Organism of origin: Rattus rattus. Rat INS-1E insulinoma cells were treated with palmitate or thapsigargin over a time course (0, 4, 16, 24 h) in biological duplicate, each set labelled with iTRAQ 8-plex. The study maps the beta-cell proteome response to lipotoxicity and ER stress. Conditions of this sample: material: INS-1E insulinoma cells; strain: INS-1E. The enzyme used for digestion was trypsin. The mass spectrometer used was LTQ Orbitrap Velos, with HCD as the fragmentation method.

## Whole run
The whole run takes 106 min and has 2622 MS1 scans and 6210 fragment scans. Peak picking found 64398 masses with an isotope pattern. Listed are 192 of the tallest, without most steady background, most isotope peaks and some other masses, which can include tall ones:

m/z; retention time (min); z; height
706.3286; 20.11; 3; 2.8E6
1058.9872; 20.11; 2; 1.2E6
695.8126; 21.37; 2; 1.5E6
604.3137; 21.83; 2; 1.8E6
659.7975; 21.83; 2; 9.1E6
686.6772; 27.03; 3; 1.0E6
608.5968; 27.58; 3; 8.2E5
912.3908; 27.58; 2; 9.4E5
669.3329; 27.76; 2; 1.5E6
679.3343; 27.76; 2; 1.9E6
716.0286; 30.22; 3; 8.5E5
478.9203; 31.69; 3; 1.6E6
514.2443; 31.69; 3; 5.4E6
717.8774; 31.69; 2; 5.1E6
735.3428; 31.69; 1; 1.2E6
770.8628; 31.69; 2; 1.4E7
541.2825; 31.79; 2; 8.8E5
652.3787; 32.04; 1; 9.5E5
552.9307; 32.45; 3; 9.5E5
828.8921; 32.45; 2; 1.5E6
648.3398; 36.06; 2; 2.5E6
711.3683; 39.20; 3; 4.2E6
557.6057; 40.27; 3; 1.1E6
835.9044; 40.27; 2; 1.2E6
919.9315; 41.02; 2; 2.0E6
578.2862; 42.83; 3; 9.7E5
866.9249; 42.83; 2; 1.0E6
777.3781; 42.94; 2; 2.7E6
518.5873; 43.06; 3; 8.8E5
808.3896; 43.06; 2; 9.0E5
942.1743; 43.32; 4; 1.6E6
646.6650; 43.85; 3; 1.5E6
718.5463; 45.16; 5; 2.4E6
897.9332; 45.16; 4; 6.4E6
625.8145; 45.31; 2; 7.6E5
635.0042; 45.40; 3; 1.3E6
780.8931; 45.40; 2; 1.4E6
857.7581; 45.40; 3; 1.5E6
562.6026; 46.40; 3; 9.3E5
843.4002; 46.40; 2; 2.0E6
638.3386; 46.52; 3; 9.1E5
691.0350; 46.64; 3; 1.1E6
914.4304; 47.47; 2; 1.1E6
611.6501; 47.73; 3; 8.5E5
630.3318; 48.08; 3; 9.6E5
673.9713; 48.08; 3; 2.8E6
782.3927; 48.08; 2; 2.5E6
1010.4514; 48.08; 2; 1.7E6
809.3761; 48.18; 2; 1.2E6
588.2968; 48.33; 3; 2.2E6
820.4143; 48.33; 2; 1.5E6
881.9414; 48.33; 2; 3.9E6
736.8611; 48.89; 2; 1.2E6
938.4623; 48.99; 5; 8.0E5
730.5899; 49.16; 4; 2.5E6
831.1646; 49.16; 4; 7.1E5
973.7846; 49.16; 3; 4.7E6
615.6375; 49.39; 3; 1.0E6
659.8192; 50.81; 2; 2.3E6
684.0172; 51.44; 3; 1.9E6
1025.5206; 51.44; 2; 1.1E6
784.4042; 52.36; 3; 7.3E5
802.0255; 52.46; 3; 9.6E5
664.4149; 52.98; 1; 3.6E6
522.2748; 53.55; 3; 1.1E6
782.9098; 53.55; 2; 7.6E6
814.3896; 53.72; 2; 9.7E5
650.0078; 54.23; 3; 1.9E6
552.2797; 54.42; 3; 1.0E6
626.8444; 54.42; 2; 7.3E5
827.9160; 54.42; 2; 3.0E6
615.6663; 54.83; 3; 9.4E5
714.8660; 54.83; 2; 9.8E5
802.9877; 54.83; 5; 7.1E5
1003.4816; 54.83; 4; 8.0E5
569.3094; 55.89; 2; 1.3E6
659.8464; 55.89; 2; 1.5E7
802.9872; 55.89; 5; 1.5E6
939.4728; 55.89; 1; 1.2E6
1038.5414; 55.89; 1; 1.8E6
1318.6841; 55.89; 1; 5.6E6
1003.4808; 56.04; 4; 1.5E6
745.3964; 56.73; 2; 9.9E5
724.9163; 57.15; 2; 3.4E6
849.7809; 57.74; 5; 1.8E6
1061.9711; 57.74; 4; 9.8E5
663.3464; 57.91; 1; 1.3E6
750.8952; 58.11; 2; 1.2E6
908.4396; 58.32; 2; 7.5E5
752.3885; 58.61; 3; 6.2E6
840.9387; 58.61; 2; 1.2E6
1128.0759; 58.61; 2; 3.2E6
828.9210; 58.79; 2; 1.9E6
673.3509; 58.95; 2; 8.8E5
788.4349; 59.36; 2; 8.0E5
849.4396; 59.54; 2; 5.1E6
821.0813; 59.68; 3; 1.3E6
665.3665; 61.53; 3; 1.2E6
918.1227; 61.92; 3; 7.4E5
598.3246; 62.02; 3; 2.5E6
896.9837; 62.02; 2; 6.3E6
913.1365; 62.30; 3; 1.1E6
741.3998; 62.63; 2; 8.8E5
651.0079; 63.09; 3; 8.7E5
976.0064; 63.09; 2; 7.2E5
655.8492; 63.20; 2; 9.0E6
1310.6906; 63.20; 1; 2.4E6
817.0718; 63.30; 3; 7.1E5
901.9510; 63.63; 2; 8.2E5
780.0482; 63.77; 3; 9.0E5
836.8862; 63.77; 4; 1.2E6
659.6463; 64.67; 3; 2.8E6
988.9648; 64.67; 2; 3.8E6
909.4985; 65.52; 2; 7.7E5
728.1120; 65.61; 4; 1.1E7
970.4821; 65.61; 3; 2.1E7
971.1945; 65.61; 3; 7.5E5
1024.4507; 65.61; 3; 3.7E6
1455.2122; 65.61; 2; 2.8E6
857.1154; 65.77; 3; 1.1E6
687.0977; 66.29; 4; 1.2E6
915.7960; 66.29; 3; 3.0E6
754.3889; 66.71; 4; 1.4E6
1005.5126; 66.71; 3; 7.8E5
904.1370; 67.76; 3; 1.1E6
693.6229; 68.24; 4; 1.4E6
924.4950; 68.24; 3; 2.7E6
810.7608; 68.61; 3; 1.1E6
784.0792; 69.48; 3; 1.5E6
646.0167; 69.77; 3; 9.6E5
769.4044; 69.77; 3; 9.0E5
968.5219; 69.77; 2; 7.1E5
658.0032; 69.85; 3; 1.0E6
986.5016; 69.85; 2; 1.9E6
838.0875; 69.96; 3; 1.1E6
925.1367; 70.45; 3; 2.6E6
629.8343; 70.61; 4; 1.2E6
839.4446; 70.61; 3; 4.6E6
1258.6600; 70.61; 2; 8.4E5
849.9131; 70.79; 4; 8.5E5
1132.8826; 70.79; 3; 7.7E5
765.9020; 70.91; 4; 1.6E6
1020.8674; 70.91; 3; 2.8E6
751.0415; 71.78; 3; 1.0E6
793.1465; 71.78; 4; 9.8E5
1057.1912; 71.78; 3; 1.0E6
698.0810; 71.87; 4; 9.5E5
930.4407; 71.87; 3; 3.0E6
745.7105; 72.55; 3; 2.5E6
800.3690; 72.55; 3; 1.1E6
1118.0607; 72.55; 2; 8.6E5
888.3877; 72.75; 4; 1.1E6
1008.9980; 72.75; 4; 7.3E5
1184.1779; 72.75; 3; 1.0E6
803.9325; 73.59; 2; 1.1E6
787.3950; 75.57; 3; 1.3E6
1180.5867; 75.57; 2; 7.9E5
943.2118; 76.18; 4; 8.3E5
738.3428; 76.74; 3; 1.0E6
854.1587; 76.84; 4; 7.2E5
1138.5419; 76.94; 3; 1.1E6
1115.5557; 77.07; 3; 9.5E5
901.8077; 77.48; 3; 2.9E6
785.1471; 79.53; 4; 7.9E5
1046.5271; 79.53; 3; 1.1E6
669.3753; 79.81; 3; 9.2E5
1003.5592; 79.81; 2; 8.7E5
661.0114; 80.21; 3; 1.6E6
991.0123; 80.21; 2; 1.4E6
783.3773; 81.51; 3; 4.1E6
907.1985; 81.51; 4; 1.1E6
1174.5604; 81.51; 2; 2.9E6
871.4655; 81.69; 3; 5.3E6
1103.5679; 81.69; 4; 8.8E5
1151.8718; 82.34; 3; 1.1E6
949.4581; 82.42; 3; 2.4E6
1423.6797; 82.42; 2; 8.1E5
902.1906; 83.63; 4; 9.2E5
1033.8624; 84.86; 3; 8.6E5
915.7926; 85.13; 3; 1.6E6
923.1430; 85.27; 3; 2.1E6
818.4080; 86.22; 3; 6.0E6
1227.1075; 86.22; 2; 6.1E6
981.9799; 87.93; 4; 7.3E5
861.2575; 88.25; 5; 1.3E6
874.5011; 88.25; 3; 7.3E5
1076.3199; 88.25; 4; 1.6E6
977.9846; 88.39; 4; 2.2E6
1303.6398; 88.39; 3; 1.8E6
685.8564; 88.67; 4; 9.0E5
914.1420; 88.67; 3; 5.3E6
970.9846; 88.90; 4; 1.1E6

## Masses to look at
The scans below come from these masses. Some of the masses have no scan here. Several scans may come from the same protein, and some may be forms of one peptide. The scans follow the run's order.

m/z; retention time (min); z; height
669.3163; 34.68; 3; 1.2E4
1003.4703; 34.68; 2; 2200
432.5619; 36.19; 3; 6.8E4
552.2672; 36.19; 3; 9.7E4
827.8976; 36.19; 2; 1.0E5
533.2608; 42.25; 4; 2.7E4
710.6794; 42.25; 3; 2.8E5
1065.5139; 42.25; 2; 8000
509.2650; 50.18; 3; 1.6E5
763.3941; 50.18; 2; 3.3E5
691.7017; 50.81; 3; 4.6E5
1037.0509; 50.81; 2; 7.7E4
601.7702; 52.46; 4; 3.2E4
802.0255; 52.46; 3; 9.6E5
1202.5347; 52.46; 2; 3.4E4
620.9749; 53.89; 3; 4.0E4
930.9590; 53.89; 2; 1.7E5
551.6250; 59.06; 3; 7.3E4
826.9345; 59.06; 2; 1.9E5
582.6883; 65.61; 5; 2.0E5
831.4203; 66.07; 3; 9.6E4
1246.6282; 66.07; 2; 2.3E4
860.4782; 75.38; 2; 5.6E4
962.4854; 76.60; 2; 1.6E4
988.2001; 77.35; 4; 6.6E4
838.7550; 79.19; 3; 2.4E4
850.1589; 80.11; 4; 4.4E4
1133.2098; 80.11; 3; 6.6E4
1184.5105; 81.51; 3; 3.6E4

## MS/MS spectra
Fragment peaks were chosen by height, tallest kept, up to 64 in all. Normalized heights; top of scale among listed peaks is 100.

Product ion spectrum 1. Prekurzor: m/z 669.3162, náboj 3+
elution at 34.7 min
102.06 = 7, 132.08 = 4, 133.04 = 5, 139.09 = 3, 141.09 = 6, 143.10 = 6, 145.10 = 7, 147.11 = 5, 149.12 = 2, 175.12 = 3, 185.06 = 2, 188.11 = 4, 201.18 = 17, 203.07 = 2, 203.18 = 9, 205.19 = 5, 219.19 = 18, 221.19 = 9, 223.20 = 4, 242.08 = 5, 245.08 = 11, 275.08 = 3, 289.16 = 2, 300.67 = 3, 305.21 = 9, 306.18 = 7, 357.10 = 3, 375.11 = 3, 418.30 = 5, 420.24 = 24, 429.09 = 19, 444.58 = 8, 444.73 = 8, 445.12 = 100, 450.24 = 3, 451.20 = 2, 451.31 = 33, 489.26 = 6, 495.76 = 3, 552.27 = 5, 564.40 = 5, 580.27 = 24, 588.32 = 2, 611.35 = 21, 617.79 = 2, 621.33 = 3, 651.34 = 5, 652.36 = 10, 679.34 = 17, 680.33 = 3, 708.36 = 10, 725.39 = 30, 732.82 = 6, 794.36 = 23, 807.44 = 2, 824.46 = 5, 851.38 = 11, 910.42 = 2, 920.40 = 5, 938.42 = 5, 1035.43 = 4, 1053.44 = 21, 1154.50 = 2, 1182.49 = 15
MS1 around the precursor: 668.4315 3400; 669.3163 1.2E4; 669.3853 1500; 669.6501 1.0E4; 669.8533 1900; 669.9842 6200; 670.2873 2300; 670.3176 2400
Putative peptide: (itraq8)-DC(cam)VDGSDEVNC(cam)K(itraq8) (secure)
Source protein: Very low-density lipoprotein receptor (Vldlr, P98166, Rattus norvegicus)
Fragment assignments: 102.06 = immonium E, 133.04 = immonium C(cam), 185.06 = int. SD-H2O, 203.07 = int. SD, 245.08 = int. DE, 275.08 = int. NC(cam), 305.21 = whole tag, 306.18 = y2²⁺, 375.11 = int. DGSD, 420.24 = b1, 451.31 = y1, 552.27 = a2, 580.27 = b2, 611.35 = y2, 651.34 = a3, 679.34 = b3, 680.33 = b3 M+1, 708.36 = y3-NH3, 725.39 = y3, 794.36 = b4, 824.46 = y4, 851.38 = b5, 910.42 = a6, 920.40 = b6-H2O, 938.42 = b6, 1035.43 = b7-H2O, 1053.44 = b7, 1154.50 = a8, 1182.49 = b8

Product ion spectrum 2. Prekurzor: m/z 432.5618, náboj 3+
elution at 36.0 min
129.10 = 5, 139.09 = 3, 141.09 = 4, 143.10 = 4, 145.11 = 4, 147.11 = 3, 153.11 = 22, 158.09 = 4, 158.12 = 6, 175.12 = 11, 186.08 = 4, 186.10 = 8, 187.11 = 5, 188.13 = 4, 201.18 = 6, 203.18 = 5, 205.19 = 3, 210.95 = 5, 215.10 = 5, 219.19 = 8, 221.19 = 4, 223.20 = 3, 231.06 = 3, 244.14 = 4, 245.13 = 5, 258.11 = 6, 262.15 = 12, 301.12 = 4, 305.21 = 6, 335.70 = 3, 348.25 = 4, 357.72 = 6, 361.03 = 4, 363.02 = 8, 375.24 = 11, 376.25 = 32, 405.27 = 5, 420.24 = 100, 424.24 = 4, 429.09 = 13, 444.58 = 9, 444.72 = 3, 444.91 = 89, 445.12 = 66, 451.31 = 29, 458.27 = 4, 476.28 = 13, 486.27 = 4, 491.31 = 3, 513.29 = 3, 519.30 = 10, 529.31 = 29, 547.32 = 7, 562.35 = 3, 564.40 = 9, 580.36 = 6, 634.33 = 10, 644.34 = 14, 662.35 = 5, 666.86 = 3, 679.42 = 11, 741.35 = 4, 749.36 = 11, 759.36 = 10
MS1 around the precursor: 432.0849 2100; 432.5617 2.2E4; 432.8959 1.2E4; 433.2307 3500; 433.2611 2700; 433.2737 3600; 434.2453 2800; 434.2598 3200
Putative peptide: (itraq8)-DVDDATLSR (secure)
Source protein: Peripherin (Prph, P21807, Rattus norvegicus)
Fragment assignments: 158.09 = y1-NH3, 175.12 = y1, 244.14 = y2-H2O, 245.13 = y2-NH3, 262.15 = y2, 305.21 = whole tag, 375.24 = y3, 420.24 = b1, 458.27 = y4-H2O, 476.28 = y4, 491.31 = a2, 519.30 = b2, 529.31 = y5-H2O, 547.32 = y5, 634.33 = b3, 644.34 = y6-H2O, 662.35 = y6, 749.36 = b4, 759.36 = y7-H2O

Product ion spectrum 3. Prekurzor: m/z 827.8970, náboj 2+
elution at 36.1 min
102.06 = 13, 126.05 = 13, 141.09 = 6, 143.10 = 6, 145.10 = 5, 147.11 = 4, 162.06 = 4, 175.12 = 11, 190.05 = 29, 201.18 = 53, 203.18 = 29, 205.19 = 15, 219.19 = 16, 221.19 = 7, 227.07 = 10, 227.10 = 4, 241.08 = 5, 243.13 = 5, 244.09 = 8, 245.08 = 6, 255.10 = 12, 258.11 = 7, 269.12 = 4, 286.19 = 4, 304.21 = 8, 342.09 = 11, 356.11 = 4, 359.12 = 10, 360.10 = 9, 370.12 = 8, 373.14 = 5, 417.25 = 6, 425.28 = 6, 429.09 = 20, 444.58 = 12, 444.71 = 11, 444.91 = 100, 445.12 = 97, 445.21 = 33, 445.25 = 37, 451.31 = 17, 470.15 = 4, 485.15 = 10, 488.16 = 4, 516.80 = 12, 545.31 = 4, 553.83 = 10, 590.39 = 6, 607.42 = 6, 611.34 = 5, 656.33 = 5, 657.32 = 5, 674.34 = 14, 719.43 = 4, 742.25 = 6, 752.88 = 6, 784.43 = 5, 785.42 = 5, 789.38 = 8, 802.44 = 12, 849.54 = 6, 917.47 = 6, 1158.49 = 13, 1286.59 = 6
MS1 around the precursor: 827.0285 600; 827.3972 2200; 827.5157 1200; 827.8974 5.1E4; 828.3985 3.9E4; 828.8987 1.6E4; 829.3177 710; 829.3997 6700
Putative peptide: (ac)-M(ox)EDDQELERK(itraq8) (probable)
Source protein: DNA-directed RNA polymerases I and III subunit RPAC2 (Polr1d, A0A8I6AK96, Rattus norvegicus)
Fragment assignments: 102.06 = immonium E, 162.06 = a1, 190.05 = b1, 255.10 = b2-CH4SO, 370.12 = b3-CH4SO, 451.31 = y1, 485.15 = b4-CH4SO, 545.31 = y6-NH3²⁺, 553.83 = y6²⁺, 590.39 = y2-NH3, 607.42 = y2, 611.34 = y7²⁺, 719.43 = y3-NH3, 742.25 = b6-CH4SO, 849.54 = y4

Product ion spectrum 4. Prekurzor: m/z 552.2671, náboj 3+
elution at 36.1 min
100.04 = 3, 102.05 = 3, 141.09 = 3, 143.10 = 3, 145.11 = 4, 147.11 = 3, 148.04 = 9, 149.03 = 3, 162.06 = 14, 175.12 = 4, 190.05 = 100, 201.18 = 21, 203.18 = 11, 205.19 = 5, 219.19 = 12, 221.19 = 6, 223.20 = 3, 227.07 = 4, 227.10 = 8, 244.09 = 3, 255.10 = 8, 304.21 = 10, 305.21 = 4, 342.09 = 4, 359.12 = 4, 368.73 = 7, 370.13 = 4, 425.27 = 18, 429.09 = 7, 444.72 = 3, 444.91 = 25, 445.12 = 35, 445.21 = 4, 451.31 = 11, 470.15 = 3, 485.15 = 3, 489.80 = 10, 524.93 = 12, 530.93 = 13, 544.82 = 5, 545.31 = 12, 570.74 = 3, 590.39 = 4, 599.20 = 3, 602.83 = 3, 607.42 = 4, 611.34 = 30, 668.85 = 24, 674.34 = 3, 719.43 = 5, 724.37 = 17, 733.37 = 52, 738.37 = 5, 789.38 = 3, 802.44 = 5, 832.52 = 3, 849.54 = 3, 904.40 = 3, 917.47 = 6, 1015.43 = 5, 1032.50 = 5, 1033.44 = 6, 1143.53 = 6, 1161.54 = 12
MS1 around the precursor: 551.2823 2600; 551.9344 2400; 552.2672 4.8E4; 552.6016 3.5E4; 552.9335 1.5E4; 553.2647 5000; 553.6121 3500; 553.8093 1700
The same neutral mass as scan 3, in a different charge state and at about the same time. Recurring here: that scan's b1, y1, y2, y4 and y7²⁺.
Putative peptide: (ac)-M(ox)EDDQELERK(itraq8) (secure)
Source protein: DNA-directed RNA polymerases I and III subunit RPAC2 (Polr1d, A0A8I6AK96, Rattus norvegicus)
Fragment assignments: 102.05 = immonium E, 162.06 = a1, 190.05 = b1, 244.09 = int. DQ, 255.10 = b2-CH4SO, 304.21 = y2²⁺, 305.21 = whole tag, 359.12 = int. DDQ, 368.73 = y3²⁺, 370.13 = b3-CH4SO, 425.27 = y4²⁺, 451.31 = y1, 485.15 = b4-CH4SO, 489.80 = y5²⁺, 530.93 = p-CH4SO³⁺, 544.82 = y6-H2O²⁺, 545.31 = y6-NH3²⁺, 590.39 = y2-NH3, 602.83 = y7-NH3²⁺, 607.42 = y2, 611.34 = y7²⁺, 668.85 = y8²⁺, 719.43 = y3-NH3, 724.37 = y9-H2O²⁺, 733.37 = y9²⁺, 832.52 = y4-NH3, 849.54 = y4

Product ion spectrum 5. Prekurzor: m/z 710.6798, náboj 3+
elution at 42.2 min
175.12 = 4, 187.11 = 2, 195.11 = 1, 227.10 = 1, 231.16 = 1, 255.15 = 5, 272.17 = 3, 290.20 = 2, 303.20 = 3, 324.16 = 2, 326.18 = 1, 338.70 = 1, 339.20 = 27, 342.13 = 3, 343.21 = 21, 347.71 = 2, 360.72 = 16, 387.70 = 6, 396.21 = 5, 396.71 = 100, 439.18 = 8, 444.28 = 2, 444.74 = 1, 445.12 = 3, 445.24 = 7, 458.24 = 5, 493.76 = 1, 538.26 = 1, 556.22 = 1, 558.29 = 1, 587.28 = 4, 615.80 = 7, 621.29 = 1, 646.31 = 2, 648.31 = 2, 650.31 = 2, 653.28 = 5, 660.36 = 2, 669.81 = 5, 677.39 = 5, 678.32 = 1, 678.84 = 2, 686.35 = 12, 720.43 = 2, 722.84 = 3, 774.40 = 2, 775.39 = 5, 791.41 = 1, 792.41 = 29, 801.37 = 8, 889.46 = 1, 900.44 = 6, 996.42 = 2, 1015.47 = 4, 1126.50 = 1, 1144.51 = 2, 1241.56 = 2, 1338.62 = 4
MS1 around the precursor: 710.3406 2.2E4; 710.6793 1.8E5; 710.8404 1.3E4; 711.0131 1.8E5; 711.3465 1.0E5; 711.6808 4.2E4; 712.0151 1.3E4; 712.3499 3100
Putative peptide: (itraq8)-RTDDPPEDVDVEDAPR (secure)
Source protein: Nuclear receptor binding SET domain protein 2 (Nsd2, D4A9J4, Rattus norvegicus)
Fragment assignments: 175.12 = y1, 195.11 = int. PP, 227.10 = int. PE, 231.16 = b1²⁺, 255.15 = y2-NH3, 272.17 = y2, 324.16 = int. PPE, 326.18 = y3-NH3, 339.20 = b3²⁺, 342.13 = int. PED, 343.21 = y3, 387.70 = b4-H2O²⁺, 396.71 = b4²⁺, 439.18 = int. DPPE, 445.24 = b5²⁺, 458.24 = y4, 493.76 = b6²⁺, 538.26 = int. PPEDV, 556.22 = int. PEDVD, 558.29 = b7²⁺, 587.28 = y5, 615.80 = b8²⁺, 621.29 = y11²⁺, 653.28 = int. PPEDVD, 660.36 = b3-NH3, 669.81 = y12²⁺, 677.39 = b3, 686.35 = y6, 722.84 = b10²⁺, 774.40 = b4-H2O, 775.39 = b4-NH3, 792.41 = b4, 801.37 = y7, 889.46 = b5, 900.44 = y8, 1015.47 = y9, 1126.50 = y10-H2O, 1144.51 = y10, 1241.56 = y11, 1338.62 = y12

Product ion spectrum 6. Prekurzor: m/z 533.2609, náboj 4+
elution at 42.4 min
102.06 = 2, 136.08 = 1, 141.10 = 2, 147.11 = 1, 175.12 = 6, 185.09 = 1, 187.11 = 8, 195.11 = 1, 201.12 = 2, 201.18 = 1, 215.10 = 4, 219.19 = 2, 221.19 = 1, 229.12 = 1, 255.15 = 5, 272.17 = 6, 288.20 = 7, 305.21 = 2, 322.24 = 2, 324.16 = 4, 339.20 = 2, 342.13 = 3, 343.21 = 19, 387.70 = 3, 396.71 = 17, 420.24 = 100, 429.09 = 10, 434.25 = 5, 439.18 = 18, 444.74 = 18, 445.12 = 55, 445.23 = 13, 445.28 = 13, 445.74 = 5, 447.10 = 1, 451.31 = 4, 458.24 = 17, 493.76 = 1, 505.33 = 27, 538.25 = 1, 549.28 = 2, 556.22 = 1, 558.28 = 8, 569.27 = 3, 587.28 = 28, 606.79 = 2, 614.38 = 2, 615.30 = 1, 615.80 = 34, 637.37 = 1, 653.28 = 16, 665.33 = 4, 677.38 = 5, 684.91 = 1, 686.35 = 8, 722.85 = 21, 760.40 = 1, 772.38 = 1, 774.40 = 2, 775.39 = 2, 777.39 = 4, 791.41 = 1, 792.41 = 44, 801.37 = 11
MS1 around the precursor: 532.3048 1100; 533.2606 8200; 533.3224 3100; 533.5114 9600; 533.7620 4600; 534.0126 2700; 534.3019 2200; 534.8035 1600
The same neutral mass as scan 5, in a different charge state and at about the same time. Recurring here: scan 5's b10²⁺, y1, y2, y3, y4, y5, y6 and y7.
Putative peptide: (itraq8)-RTDDPPEDVDVEDAPR (secure)
Source protein: Nuclear receptor binding SET domain protein 2 (Nsd2, D4A9J4, Rattus norvegicus)
Fragment assignments: 102.06 = immonium E, 175.12 = y1, 187.11 = int. DV-CO, 195.11 = int. PP, 201.12 = int. VE-CO, 215.10 = int. DV, 229.12 = int. VE, 255.15 = y2-NH3, 272.17 = y2, 305.21 = whole tag, 324.16 = int. PPE, 339.20 = b3²⁺, 342.13 = int. PED, 343.21 = y3, 387.70 = b4-H2O²⁺, 396.71 = b4²⁺, 439.18 = int. DPPE, 458.24 = y4, 493.76 = b6²⁺, 538.25 = int. PPEDV, 549.28 = b7-H2O²⁺, 556.22 = int. PEDVD, 558.28 = b7²⁺, 569.27 = y5-H2O, 587.28 = y5, 606.79 = b8-H2O²⁺, 615.80 = b8²⁺, 653.28 = int. PPEDVD, 665.33 = b9²⁺, 677.38 = b3, 686.35 = y6, 722.85 = b10²⁺, 772.38 = b11²⁺, 774.40 = b4-H2O, 775.39 = b4-NH3, 792.41 = b4, 801.37 = y7

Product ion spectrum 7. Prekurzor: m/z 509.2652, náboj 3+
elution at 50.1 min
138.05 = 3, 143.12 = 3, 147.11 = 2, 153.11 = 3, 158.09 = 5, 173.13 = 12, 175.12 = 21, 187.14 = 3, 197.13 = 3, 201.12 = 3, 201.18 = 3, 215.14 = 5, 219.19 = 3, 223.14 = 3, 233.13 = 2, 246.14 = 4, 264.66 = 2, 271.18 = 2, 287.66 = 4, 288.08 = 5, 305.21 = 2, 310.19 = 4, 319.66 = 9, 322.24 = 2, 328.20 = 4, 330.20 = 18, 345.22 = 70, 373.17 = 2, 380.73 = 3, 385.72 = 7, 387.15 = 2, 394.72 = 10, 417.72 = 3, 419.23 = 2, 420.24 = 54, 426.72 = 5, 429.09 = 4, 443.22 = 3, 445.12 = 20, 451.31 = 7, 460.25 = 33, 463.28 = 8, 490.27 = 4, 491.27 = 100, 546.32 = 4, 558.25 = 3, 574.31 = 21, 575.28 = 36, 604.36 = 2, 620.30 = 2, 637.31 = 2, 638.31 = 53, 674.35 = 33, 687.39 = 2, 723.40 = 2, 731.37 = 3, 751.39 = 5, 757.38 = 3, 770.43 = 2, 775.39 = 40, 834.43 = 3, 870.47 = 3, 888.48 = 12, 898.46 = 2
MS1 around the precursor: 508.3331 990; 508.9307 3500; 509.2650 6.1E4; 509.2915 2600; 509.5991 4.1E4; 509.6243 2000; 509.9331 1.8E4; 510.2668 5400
Putative peptide: (itraq8)-DAM(ox)ITVDDGIR (secure)
Source protein: Epidermal growth factor receptor kinase substrate 8 (Eps8, F1M3L7, Rattus norvegicus)
Fragment assignments: 158.09 = y1-NH3, 173.13 = int. TV-CO, 175.12 = y1, 187.14 = int. IT-CO, 197.13 = int. IT-H2O, 201.12 = int. TV, 215.14 = int. IT, 271.18 = y2-NH3, 288.08 = int. DDG, 305.21 = whole tag, 328.20 = y3-NH3, 345.22 = y3, 387.15 = int. VDDG, 420.24 = b1, 443.22 = y4-NH3, 460.25 = y4, 463.28 = a2, 491.27 = b2, 558.25 = y5-NH3, 574.31 = b3-CH4SO, 575.28 = y5, 620.30 = b3-H2O, 638.31 = b3, 674.35 = y6, 687.39 = b4-CH4SO, 723.40 = a4, 751.39 = b4, 757.38 = y7-H2O, 775.39 = y7, 834.43 = b5-H2O, 870.47 = y8-H2O, 888.48 = y8

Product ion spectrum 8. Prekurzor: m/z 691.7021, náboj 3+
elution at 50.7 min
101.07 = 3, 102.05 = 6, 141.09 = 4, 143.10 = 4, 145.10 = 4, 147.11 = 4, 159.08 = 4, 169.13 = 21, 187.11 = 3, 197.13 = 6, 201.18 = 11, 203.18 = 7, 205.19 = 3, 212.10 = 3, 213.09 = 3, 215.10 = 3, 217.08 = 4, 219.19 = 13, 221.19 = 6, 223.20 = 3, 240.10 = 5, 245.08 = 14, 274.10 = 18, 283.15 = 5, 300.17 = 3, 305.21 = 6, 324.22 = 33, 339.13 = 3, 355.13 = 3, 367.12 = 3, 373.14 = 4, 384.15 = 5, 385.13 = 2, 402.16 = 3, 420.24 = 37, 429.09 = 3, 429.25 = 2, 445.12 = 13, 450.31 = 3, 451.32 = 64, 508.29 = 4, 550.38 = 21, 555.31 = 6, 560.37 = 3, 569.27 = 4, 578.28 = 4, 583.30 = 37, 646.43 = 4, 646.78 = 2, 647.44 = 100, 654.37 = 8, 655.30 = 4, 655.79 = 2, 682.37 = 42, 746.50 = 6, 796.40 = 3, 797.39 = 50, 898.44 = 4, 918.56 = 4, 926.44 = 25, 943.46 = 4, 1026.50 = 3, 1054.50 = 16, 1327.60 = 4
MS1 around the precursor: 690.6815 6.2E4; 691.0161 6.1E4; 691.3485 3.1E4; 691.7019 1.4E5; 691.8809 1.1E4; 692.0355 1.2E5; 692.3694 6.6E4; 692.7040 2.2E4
Putative peptide: (itraq8)-DYVDEQTGDVPVK(itraq8) (secure)
Source protein: Syndetin (Vps50, F1LSG8, Rattus norvegicus)
Fragment assignments: 101.07 = immonium Q, 102.05 = immonium E, 159.08 = int. TG, 169.13 = int. VP-CO, 187.11 = int. VD-CO, 197.13 = int. VP, 215.10 = int. VD, 217.08 = int. DE-CO, 245.08 = int. DE, 274.10 = int. TGD, 305.21 = whole tag, 324.22 = y3²⁺, 355.13 = int. DEQ-H2O, 373.14 = int. DEQ, 402.16 = int. QTGD, 420.24 = b1, 451.32 = y1, 550.38 = y2, 555.31 = a2, 583.30 = b2, 647.44 = y3, 654.37 = a3, 682.37 = b3, 746.50 = y4, 797.39 = b4, 898.44 = a5, 918.56 = y6, 926.44 = b5, 1026.50 = a6, 1054.50 = b6, 1327.60 = b9

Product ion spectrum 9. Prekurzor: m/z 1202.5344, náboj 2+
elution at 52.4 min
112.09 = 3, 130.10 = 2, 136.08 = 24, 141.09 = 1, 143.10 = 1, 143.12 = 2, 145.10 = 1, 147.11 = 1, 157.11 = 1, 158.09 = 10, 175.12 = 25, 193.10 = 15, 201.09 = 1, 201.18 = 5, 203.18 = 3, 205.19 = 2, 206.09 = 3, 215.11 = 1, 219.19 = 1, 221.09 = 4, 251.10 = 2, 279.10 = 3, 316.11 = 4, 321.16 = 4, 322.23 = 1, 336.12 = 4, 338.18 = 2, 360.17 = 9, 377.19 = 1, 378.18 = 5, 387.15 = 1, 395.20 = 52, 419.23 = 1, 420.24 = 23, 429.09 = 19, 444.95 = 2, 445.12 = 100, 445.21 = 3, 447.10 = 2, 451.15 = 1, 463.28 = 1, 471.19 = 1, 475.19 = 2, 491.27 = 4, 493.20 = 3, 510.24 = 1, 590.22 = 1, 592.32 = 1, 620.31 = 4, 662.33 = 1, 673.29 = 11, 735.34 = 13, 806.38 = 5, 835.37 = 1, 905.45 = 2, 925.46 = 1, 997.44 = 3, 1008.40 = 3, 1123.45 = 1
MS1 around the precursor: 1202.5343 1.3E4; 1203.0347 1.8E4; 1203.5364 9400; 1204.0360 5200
Putative peptide: (itraq8)-DAEDAVYGRDGYDYDGYR (secure)
Source protein: Serine/arginine-rich splicing factor 1 (Srsf1, A0A8I6GMR8, Rattus norvegicus)
Fragment assignments: 112.09 = immonium R-NH3, 136.08 = immonium Y, 157.11 = y1-H2O, 158.09 = y1-NH3, 175.12 = y1, 193.10 = int. YG-CO, 201.09 = int. AE, 221.09 = int. YG, 251.10 = int. YD-CO, 279.10 = int. YD, 316.11 = int. AED, 321.16 = y2-NH3, 336.12 = int. DGY, 338.18 = y2, 377.19 = y3-H2O, 378.18 = y3-NH3, 387.15 = int. AEDA, 395.20 = y3, 420.24 = b1, 451.15 = int. DGYD, 463.28 = a2, 491.27 = b2, 493.20 = y4-NH3, 510.24 = y4, 592.32 = a3, 620.31 = b3, 673.29 = y5, 735.34 = b4, 806.38 = b5, 835.37 = y14²⁺, 905.45 = b6, 1008.40 = y8, 1123.45 = y9

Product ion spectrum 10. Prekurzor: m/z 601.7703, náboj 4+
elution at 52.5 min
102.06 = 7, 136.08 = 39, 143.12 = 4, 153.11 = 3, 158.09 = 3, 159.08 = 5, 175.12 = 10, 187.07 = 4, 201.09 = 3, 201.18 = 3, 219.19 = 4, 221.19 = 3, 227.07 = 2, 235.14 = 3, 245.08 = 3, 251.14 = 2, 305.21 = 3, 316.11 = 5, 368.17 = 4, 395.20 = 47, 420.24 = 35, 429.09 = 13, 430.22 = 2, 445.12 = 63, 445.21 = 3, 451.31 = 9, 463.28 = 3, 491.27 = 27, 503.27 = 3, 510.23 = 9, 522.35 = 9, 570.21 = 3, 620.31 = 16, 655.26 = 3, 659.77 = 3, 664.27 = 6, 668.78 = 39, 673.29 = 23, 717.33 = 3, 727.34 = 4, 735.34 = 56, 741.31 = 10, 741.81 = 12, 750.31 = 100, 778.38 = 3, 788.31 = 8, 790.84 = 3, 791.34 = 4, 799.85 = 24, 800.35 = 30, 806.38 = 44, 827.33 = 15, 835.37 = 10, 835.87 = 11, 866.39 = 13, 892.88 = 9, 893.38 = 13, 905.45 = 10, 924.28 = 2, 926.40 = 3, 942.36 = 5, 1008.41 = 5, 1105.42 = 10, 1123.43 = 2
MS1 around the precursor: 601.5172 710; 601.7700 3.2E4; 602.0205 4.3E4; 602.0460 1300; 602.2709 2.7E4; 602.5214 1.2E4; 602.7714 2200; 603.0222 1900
Same neutral mass as scan 9, in a different charge state and at about the same time. The peaks in common include scan 9's b6, y1, y3, y4, y5, y8, y9 and y14²⁺.
Putative peptide: (itraq8)-DAEDAVYGRDGYDYDGYR (secure)
Source protein: Serine/arginine-rich splicing factor 1 (Srsf1, A0A8I6GMR8, Rattus norvegicus)
Fragment assignments: 102.06 = immonium E, 136.08 = immonium Y, 158.09 = y1-NH3, 159.08 = int. DA-CO, 175.12 = y1, 187.07 = int. DA, 201.09 = int. AE, 227.07 = int. ED-H2O, 245.08 = int. ED, 305.21 = whole tag, 316.11 = int. AED, 395.20 = y3, 420.24 = b1, 463.28 = a2, 491.27 = b2, 510.23 = y4, 620.31 = b3, 659.77 = y11-H2O²⁺, 668.78 = y11²⁺, 673.29 = y5, 717.33 = b4-H2O, 727.34 = b11²⁺, 735.34 = b4, 741.31 = y12-H2O²⁺, 741.81 = y12-NH3²⁺, 750.31 = y12²⁺, 778.38 = a5, 788.31 = y6, 790.84 = y13-H2O²⁺, 791.34 = y13-NH3²⁺, 799.85 = y13²⁺, 800.35 = y13²⁺ M+1, 806.38 = b5, 835.37 = y14²⁺, 835.87 = y14²⁺ M+1, 866.39 = b13²⁺, 892.88 = y15²⁺, 893.38 = y15²⁺ M+1, 905.45 = b6, 1008.41 = y8, 1105.42 = y9-H2O, 1123.43 = y9

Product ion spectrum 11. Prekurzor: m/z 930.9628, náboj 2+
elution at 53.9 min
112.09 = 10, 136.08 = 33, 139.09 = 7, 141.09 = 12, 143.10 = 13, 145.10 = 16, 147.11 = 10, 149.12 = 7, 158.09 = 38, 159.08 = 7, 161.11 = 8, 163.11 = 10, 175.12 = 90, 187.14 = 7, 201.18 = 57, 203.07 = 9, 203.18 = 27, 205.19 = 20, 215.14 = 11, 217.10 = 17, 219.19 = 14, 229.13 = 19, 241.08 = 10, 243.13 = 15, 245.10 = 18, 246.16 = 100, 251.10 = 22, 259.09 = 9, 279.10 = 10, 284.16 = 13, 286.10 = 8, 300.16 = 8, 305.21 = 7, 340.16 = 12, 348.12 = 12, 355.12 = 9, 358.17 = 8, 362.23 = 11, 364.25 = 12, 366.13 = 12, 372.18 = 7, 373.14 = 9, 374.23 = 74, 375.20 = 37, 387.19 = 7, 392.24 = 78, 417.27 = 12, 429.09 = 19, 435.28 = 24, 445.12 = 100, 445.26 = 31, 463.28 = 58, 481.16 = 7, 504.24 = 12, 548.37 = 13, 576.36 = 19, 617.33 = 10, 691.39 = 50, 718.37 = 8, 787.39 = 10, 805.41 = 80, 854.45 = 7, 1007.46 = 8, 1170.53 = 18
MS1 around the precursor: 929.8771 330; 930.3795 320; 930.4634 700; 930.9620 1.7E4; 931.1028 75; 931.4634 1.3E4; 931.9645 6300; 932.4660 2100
Putative peptide: (itraq8)-SAIDYSDSTLEEAR (secure)
Source protein: cysteine--tRNA ligase (Cars2, A0A8I5ZXZ9, Rattus norvegicus)
Fragment assignments: 112.09 = immonium R-NH3, 136.08 = immonium Y, 158.09 = y1-NH3, 175.12 = y1, 187.14 = int. TL-CO, 203.07 = int. SD, 215.14 = int. TL, 229.13 = y2-NH3, 241.08 = int. EE-H2O, 243.13 = int. LE, 246.16 = y2, 251.10 = int. YS, 259.09 = int. EE, 279.10 = int. DY, 300.16 = int. AID, 305.21 = whole tag, 348.12 = int. DYS-H2O, 358.17 = y3-NH3, 364.25 = a1, 366.13 = int. DYS, 372.18 = int. LEE, 375.20 = y3, 392.24 = b1, 435.28 = a2, 463.28 = b2, 481.16 = int. DYSD, 504.24 = y4, 548.37 = a3, 576.36 = b3, 617.33 = y5, 691.39 = b4, 718.37 = y6, 787.39 = y7-H2O, 805.41 = y7, 854.45 = b5, 1007.46 = y9, 1170.53 = y10

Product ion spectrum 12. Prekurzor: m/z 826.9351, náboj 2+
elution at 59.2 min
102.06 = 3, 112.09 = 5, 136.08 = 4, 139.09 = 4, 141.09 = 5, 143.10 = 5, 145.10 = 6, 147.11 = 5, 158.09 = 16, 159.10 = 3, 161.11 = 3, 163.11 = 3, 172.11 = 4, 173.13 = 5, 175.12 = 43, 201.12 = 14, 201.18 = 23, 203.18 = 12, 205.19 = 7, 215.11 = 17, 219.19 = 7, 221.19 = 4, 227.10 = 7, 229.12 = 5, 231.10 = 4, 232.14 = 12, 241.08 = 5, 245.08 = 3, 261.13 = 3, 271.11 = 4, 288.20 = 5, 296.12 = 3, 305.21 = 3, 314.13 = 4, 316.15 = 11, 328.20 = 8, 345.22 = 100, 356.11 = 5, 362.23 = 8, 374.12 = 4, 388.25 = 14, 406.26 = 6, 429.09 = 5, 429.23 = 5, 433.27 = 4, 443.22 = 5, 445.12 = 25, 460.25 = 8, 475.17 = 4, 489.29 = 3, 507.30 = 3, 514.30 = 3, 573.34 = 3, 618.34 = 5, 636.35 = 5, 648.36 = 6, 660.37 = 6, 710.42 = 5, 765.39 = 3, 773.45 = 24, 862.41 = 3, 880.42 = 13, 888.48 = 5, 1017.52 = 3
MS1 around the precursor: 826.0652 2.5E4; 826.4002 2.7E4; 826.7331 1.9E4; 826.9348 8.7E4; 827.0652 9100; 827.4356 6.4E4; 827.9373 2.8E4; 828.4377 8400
Putative peptide: (itraq8)-TTEEDLSIDIGR (secure)
Source protein: Very low-density lipoprotein receptor (Vldlr, P98166, Rattus norvegicus)
Fragment assignments: 102.06 = immonium E, 112.09 = immonium R-NH3, 158.09 = y1-NH3, 173.13 = int. LS-CO, 175.12 = y1, 201.12 = int. LS, 215.11 = y2-NH3, 229.12 = int. DL, 231.10 = int. TE, 232.14 = y2, 245.08 = int. ED, 305.21 = whole tag, 316.15 = int. DLS, 328.20 = y3-NH3, 345.22 = y3, 356.11 = int. EED-H2O, 374.12 = int. EED, 406.26 = b1, 429.23 = int. DLSI, 443.22 = y4-NH3, 460.25 = y4, 475.17 = int. TEED, 489.29 = b2-H2O, 507.30 = b2, 573.34 = y5, 618.34 = b3-H2O, 636.35 = b3, 660.37 = y6, 765.39 = b4, 773.45 = y7, 862.41 = b5-H2O, 880.42 = b5, 888.48 = y8, 1017.52 = y9

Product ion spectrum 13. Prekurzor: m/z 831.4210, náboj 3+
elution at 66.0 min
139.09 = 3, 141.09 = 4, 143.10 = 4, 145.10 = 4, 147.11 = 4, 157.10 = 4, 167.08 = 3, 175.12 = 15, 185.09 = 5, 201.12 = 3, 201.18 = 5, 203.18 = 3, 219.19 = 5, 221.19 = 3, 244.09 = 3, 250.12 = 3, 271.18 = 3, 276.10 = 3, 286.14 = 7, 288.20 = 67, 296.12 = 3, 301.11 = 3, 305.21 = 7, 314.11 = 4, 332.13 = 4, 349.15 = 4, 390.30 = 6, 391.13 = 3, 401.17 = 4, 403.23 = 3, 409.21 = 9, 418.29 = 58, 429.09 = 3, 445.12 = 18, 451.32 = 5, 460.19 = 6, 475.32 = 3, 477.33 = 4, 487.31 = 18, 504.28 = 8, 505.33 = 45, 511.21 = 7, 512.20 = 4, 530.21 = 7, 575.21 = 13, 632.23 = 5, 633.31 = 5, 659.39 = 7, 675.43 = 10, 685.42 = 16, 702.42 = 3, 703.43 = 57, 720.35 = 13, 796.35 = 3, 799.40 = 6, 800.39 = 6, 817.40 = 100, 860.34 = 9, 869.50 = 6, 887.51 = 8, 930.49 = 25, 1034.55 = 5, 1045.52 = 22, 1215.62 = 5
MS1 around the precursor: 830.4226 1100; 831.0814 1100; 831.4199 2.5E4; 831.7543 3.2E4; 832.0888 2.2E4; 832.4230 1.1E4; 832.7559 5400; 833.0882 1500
Putative peptide: (itraq8)-LSPTPSM(ox)QDGLDLPSETDLR (secure)
Source protein: Cyclin-L1 (Ccnl1, Q9R1Q2, Rattus norvegicus)
Fragment assignments: 157.10 = int. SP-CO, 167.08 = int. SP-H2O, 175.12 = y1, 185.09 = int. SP, 244.09 = int. QD, 271.18 = y2-NH3, 276.10 = int. M(ox)Q, 286.14 = int. SPT, 288.20 = y2, 301.11 = int. QDG, 305.21 = whole tag, 314.11 = int. PSM(ox)-H2O, 332.13 = int. PSM(ox), 390.30 = a1, 391.13 = int. M(ox)QD, 401.17 = int. DGLD, 403.23 = y3, 409.21 = y7²⁺, 418.29 = b1, 460.19 = int. PSM(ox)Q, 477.33 = a2, 487.31 = b2-H2O, 504.28 = y4, 505.33 = b2, 530.21 = int. PSETD, 575.21 = int. PSM(ox)QD, 632.23 = int. PSM(ox)QDG, 633.31 = y5, 675.43 = a4, 685.42 = b4-H2O, 703.43 = b4, 720.35 = y6, 799.40 = y7-H2O, 800.39 = y7-H2O M+1, 817.40 = y7, 869.50 = b6-H2O, 887.51 = b6, 930.49 = y8, 1034.55 = b7, 1045.52 = y9, 1215.62 = y11

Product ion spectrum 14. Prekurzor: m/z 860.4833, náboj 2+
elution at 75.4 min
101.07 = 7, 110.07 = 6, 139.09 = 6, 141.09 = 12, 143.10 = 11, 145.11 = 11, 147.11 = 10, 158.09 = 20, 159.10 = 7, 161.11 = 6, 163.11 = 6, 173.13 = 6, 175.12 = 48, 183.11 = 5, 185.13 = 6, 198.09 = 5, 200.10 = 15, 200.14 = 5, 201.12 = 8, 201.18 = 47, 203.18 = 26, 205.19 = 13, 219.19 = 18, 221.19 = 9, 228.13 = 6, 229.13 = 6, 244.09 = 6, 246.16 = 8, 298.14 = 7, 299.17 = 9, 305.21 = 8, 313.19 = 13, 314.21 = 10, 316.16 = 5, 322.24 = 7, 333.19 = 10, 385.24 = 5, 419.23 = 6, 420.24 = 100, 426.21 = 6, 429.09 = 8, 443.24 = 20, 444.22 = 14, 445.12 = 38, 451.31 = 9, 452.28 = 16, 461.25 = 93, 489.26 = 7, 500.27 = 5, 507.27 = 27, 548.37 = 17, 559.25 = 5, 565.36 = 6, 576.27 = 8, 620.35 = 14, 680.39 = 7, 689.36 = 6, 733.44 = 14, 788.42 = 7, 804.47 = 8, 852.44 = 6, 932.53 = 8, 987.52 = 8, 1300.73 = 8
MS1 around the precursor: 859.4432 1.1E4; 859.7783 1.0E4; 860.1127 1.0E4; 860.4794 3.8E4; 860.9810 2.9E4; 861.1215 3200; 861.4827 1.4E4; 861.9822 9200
Putative peptide: (itraq8)-N(deam)SILAQVLDQSAR (secure)
Source protein: Programmed cell death protein 5 (Pdcd5, M0RAY1, Rattus norvegicus)
Fragment assignments: 101.07 = immonium Q, 158.09 = y1-NH3, 173.13 = int. SI-CO, 175.12 = y1, 183.11 = int. SI-H2O, 185.13 = int. LA, 200.10 = int. AQ, 200.14 = int. QV-CO, 201.12 = int. SI, 228.13 = int. QV, 229.13 = y2-NH3, 244.09 = int. DQ, 246.16 = y2, 299.17 = int. AQV, 305.21 = whole tag, 313.19 = int. LAQ, 314.21 = int. SIL, 316.16 = y3-NH3, 333.19 = y3, 385.24 = int. SILA, 420.24 = b1, 443.24 = y4-H2O, 444.22 = y4-NH3, 461.25 = y4, 489.26 = b2-H2O, 507.27 = b2, 559.25 = y5-NH3, 576.27 = y5, 620.35 = b3, 689.36 = y6, 733.44 = b4, 788.42 = y7, 804.47 = b5, 932.53 = b6, 987.52 = y9, 1300.73 = y12

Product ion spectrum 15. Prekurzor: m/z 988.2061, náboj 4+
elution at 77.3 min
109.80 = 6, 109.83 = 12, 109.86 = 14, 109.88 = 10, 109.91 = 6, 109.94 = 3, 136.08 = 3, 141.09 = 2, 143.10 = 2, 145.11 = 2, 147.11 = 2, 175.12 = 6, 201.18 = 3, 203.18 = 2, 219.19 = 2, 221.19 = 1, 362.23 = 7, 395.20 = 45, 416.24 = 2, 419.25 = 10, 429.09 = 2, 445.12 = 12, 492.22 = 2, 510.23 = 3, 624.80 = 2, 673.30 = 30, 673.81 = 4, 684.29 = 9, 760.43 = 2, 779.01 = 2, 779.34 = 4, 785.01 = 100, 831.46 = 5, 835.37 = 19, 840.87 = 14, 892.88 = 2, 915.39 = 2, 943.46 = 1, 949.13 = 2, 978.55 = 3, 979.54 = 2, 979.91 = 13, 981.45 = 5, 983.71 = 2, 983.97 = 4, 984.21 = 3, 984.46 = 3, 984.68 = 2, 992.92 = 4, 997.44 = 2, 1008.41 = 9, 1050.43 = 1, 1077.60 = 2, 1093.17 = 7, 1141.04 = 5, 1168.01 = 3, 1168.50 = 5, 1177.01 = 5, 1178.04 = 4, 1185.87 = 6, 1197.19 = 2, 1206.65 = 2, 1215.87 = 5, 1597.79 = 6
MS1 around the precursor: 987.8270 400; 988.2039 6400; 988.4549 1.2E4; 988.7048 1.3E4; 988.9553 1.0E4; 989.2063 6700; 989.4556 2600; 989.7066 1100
Against scan 9, the neutral mass is about 1545.74 Da heavier. Recurring here: scan 9's y1, y3, y4, y5, y8 and y14²⁺.
Putative peptide: (itraq8)-GGPPFAFVEFEDPRDAEDAVYGRDGYDYDGYR (secure)
Source protein: Serine/arginine-rich splicing factor 1 (Srsf1, A0A8I6GMR8, Rattus norvegicus)
Fragment assignments: 136.08 = immonium Y, 175.12 = y1, 362.23 = b1, 395.20 = y3, 419.25 = b2, 492.22 = y4-H2O, 510.23 = y4, 673.30 = y5, 684.29 = int. PRDAED, 760.43 = b5, 785.01 = y20³⁺, 831.46 = b6, 835.37 = y14²⁺, 892.88 = y15²⁺, 915.39 = y23³⁺, 983.71 = p-H2O⁴⁺, 983.97 = p-H2O⁴⁺ M+1, 984.21 = p-H2O⁴⁺ M+2, 984.46 = p-H2O⁴⁺ M+3, 992.92 = y17²⁺, 1008.41 = y8, 1050.43 = y18²⁺, 1077.60 = b8, 1093.17 = b27³⁺, 1141.04 = b18²⁺, 1168.50 = y20-NH3²⁺, 1177.01 = y20²⁺, 1185.87 = b29³⁺, 1206.65 = b9, 1597.79 = b12

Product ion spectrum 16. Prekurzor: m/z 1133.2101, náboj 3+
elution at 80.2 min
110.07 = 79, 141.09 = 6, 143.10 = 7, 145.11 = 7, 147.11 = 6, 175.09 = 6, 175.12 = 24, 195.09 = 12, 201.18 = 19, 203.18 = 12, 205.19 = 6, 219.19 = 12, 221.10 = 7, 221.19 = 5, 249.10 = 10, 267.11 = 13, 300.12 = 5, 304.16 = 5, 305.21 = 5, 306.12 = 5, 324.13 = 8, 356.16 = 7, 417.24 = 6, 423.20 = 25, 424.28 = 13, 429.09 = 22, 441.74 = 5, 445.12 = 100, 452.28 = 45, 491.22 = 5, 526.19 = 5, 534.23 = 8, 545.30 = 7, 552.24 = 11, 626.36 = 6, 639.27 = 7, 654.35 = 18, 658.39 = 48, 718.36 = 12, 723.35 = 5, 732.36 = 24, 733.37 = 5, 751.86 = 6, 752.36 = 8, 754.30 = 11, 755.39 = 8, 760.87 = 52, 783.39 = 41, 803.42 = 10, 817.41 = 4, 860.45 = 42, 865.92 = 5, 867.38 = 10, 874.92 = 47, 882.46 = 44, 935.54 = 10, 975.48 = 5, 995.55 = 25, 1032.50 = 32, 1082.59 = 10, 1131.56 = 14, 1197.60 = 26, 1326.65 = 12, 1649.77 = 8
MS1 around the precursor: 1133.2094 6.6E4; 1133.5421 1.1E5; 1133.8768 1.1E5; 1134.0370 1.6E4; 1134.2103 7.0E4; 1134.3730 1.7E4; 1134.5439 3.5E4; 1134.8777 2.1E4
Putative peptide: (itraq8)-FW(ox)EVISDEHGIDPSGNYVGDSDLQLER (probable)
Source protein: Tubulin beta-3 chain (Tubb3, Q4QRB4, Rattus norvegicus)
Fragment assignments: 110.07 = immonium H, 175.12 = y1, 195.09 = int. HG, 249.10 = int. EH-H2O, 267.11 = int. EH, 300.12 = int. DPS, 304.16 = y2, 305.21 = whole tag, 306.12 = int. EHG-H2O, 324.13 = int. EHG, 356.16 = int. PSGN, 417.24 = y3, 423.20 = int. HGID, 424.28 = a1, 452.28 = b1, 545.30 = y4, 626.36 = a2, 654.35 = b2, 658.39 = y5, 723.35 = b9-H2O²⁺, 732.36 = b9²⁺, 751.86 = b10-H2O²⁺, 752.36 = b10-H2O²⁺ M+1, 755.39 = a3, 760.87 = b10²⁺, 783.39 = b3, 817.41 = b11²⁺, 860.45 = y7, 865.92 = b12-H2O²⁺, 874.92 = b12²⁺, 882.46 = b4, 975.48 = y8, 995.55 = b5, 1032.50 = y9, 1082.59 = b6, 1131.56 = y10, 1197.60 = b7, 1326.65 = b8, 1649.77 = y15

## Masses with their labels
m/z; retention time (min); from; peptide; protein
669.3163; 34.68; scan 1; (itraq8)-DC(cam)VDGSDEVNC(cam)K(itraq8); Vldlr
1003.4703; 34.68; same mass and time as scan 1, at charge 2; (itraq8)-DC(cam)VDGSDEVNC(cam)K(itraq8); Vldlr
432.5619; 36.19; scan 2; (itraq8)-DVDDATLSR; Prph
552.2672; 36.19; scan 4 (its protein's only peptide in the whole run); (ac)-M(ox)EDDQELERK(itraq8); Polr1d (rests on one peptide)
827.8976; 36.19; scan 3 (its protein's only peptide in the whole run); (ac)-M(ox)EDDQELERK(itraq8); Polr1d (rests on one peptide)
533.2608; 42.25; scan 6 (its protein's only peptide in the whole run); (itraq8)-RTDDPPEDVDVEDAPR; Nsd2 (rests on one peptide)
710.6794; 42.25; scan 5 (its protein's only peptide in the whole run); (itraq8)-RTDDPPEDVDVEDAPR; Nsd2 (rests on one peptide)
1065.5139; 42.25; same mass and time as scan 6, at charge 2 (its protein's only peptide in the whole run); (itraq8)-RTDDPPEDVDVEDAPR; Nsd2 (rests on one peptide)
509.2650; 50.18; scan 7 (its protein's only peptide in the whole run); (itraq8)-DAM(ox)ITVDDGIR; Eps8 (rests on one peptide)
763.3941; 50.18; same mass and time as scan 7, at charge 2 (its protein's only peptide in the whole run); (itraq8)-DAM(ox)ITVDDGIR; Eps8 (rests on one peptide)
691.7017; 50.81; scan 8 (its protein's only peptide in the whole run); (itraq8)-DYVDEQTGDVPVK(itraq8); Vps50 (rests on one peptide)
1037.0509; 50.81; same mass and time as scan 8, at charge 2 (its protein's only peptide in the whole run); (itraq8)-DYVDEQTGDVPVK(itraq8); Vps50 (rests on one peptide)
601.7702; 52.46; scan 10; (itraq8)-DAEDAVYGRDGYDYDGYR; Srsf1
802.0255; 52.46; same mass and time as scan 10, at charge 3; (itraq8)-DAEDAVYGRDGYDYDGYR; Srsf1
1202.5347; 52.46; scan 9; (itraq8)-DAEDAVYGRDGYDYDGYR; Srsf1
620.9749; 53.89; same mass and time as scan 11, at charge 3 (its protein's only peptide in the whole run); (itraq8)-SAIDYSDSTLEEAR; Cars2 (rests on one peptide)
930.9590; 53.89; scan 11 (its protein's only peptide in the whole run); (itraq8)-SAIDYSDSTLEEAR; Cars2 (rests on one peptide)
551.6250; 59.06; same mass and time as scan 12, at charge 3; (itraq8)-TTEEDLSIDIGR; Vldlr
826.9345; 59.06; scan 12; (itraq8)-TTEEDLSIDIGR; Vldlr
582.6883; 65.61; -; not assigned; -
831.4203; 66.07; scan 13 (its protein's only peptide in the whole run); (itraq8)-LSPTPSM(ox)QDGLDLPSETDLR; Ccnl1 (rests on one peptide)
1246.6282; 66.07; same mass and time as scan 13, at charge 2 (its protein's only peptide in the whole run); (itraq8)-LSPTPSM(ox)QDGLDLPSETDLR; Ccnl1 (rests on one peptide)
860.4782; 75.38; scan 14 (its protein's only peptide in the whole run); (itraq8)-N(deam)SILAQVLDQSAR; Pdcd5 (rests on one peptide)
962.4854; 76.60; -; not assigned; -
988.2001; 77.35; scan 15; (itraq8)-GGPPFAFVEFEDPRDAEDAVYGRDGYDYDGYR; Srsf1
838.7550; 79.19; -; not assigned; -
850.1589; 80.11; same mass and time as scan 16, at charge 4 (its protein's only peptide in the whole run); (itraq8)-FW(ox)EVISDEHGIDPSGNYVGDSDLQLER; Tubb3 (rests on one peptide)
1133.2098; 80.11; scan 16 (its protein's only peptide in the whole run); (itraq8)-FW(ox)EVISDEHGIDPSGNYVGDSDLQLER; Tubb3 (rests on one peptide)
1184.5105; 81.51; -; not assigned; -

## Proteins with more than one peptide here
- Scans 1 and 12: 2 peptides of Very low-density lipoprotein receptor (Vldlr, P98166, Rattus norvegicus). These scans cover residues 302-313 and 840-851 of its 873 residues.
- Scans 9, 10 and 15: 2 peptides of Serine/arginine-rich splicing factor 1 (Srsf1, A0A8I6GMR8, Rattus norvegicus). These scans cover residues 52-83 of its 253 residues.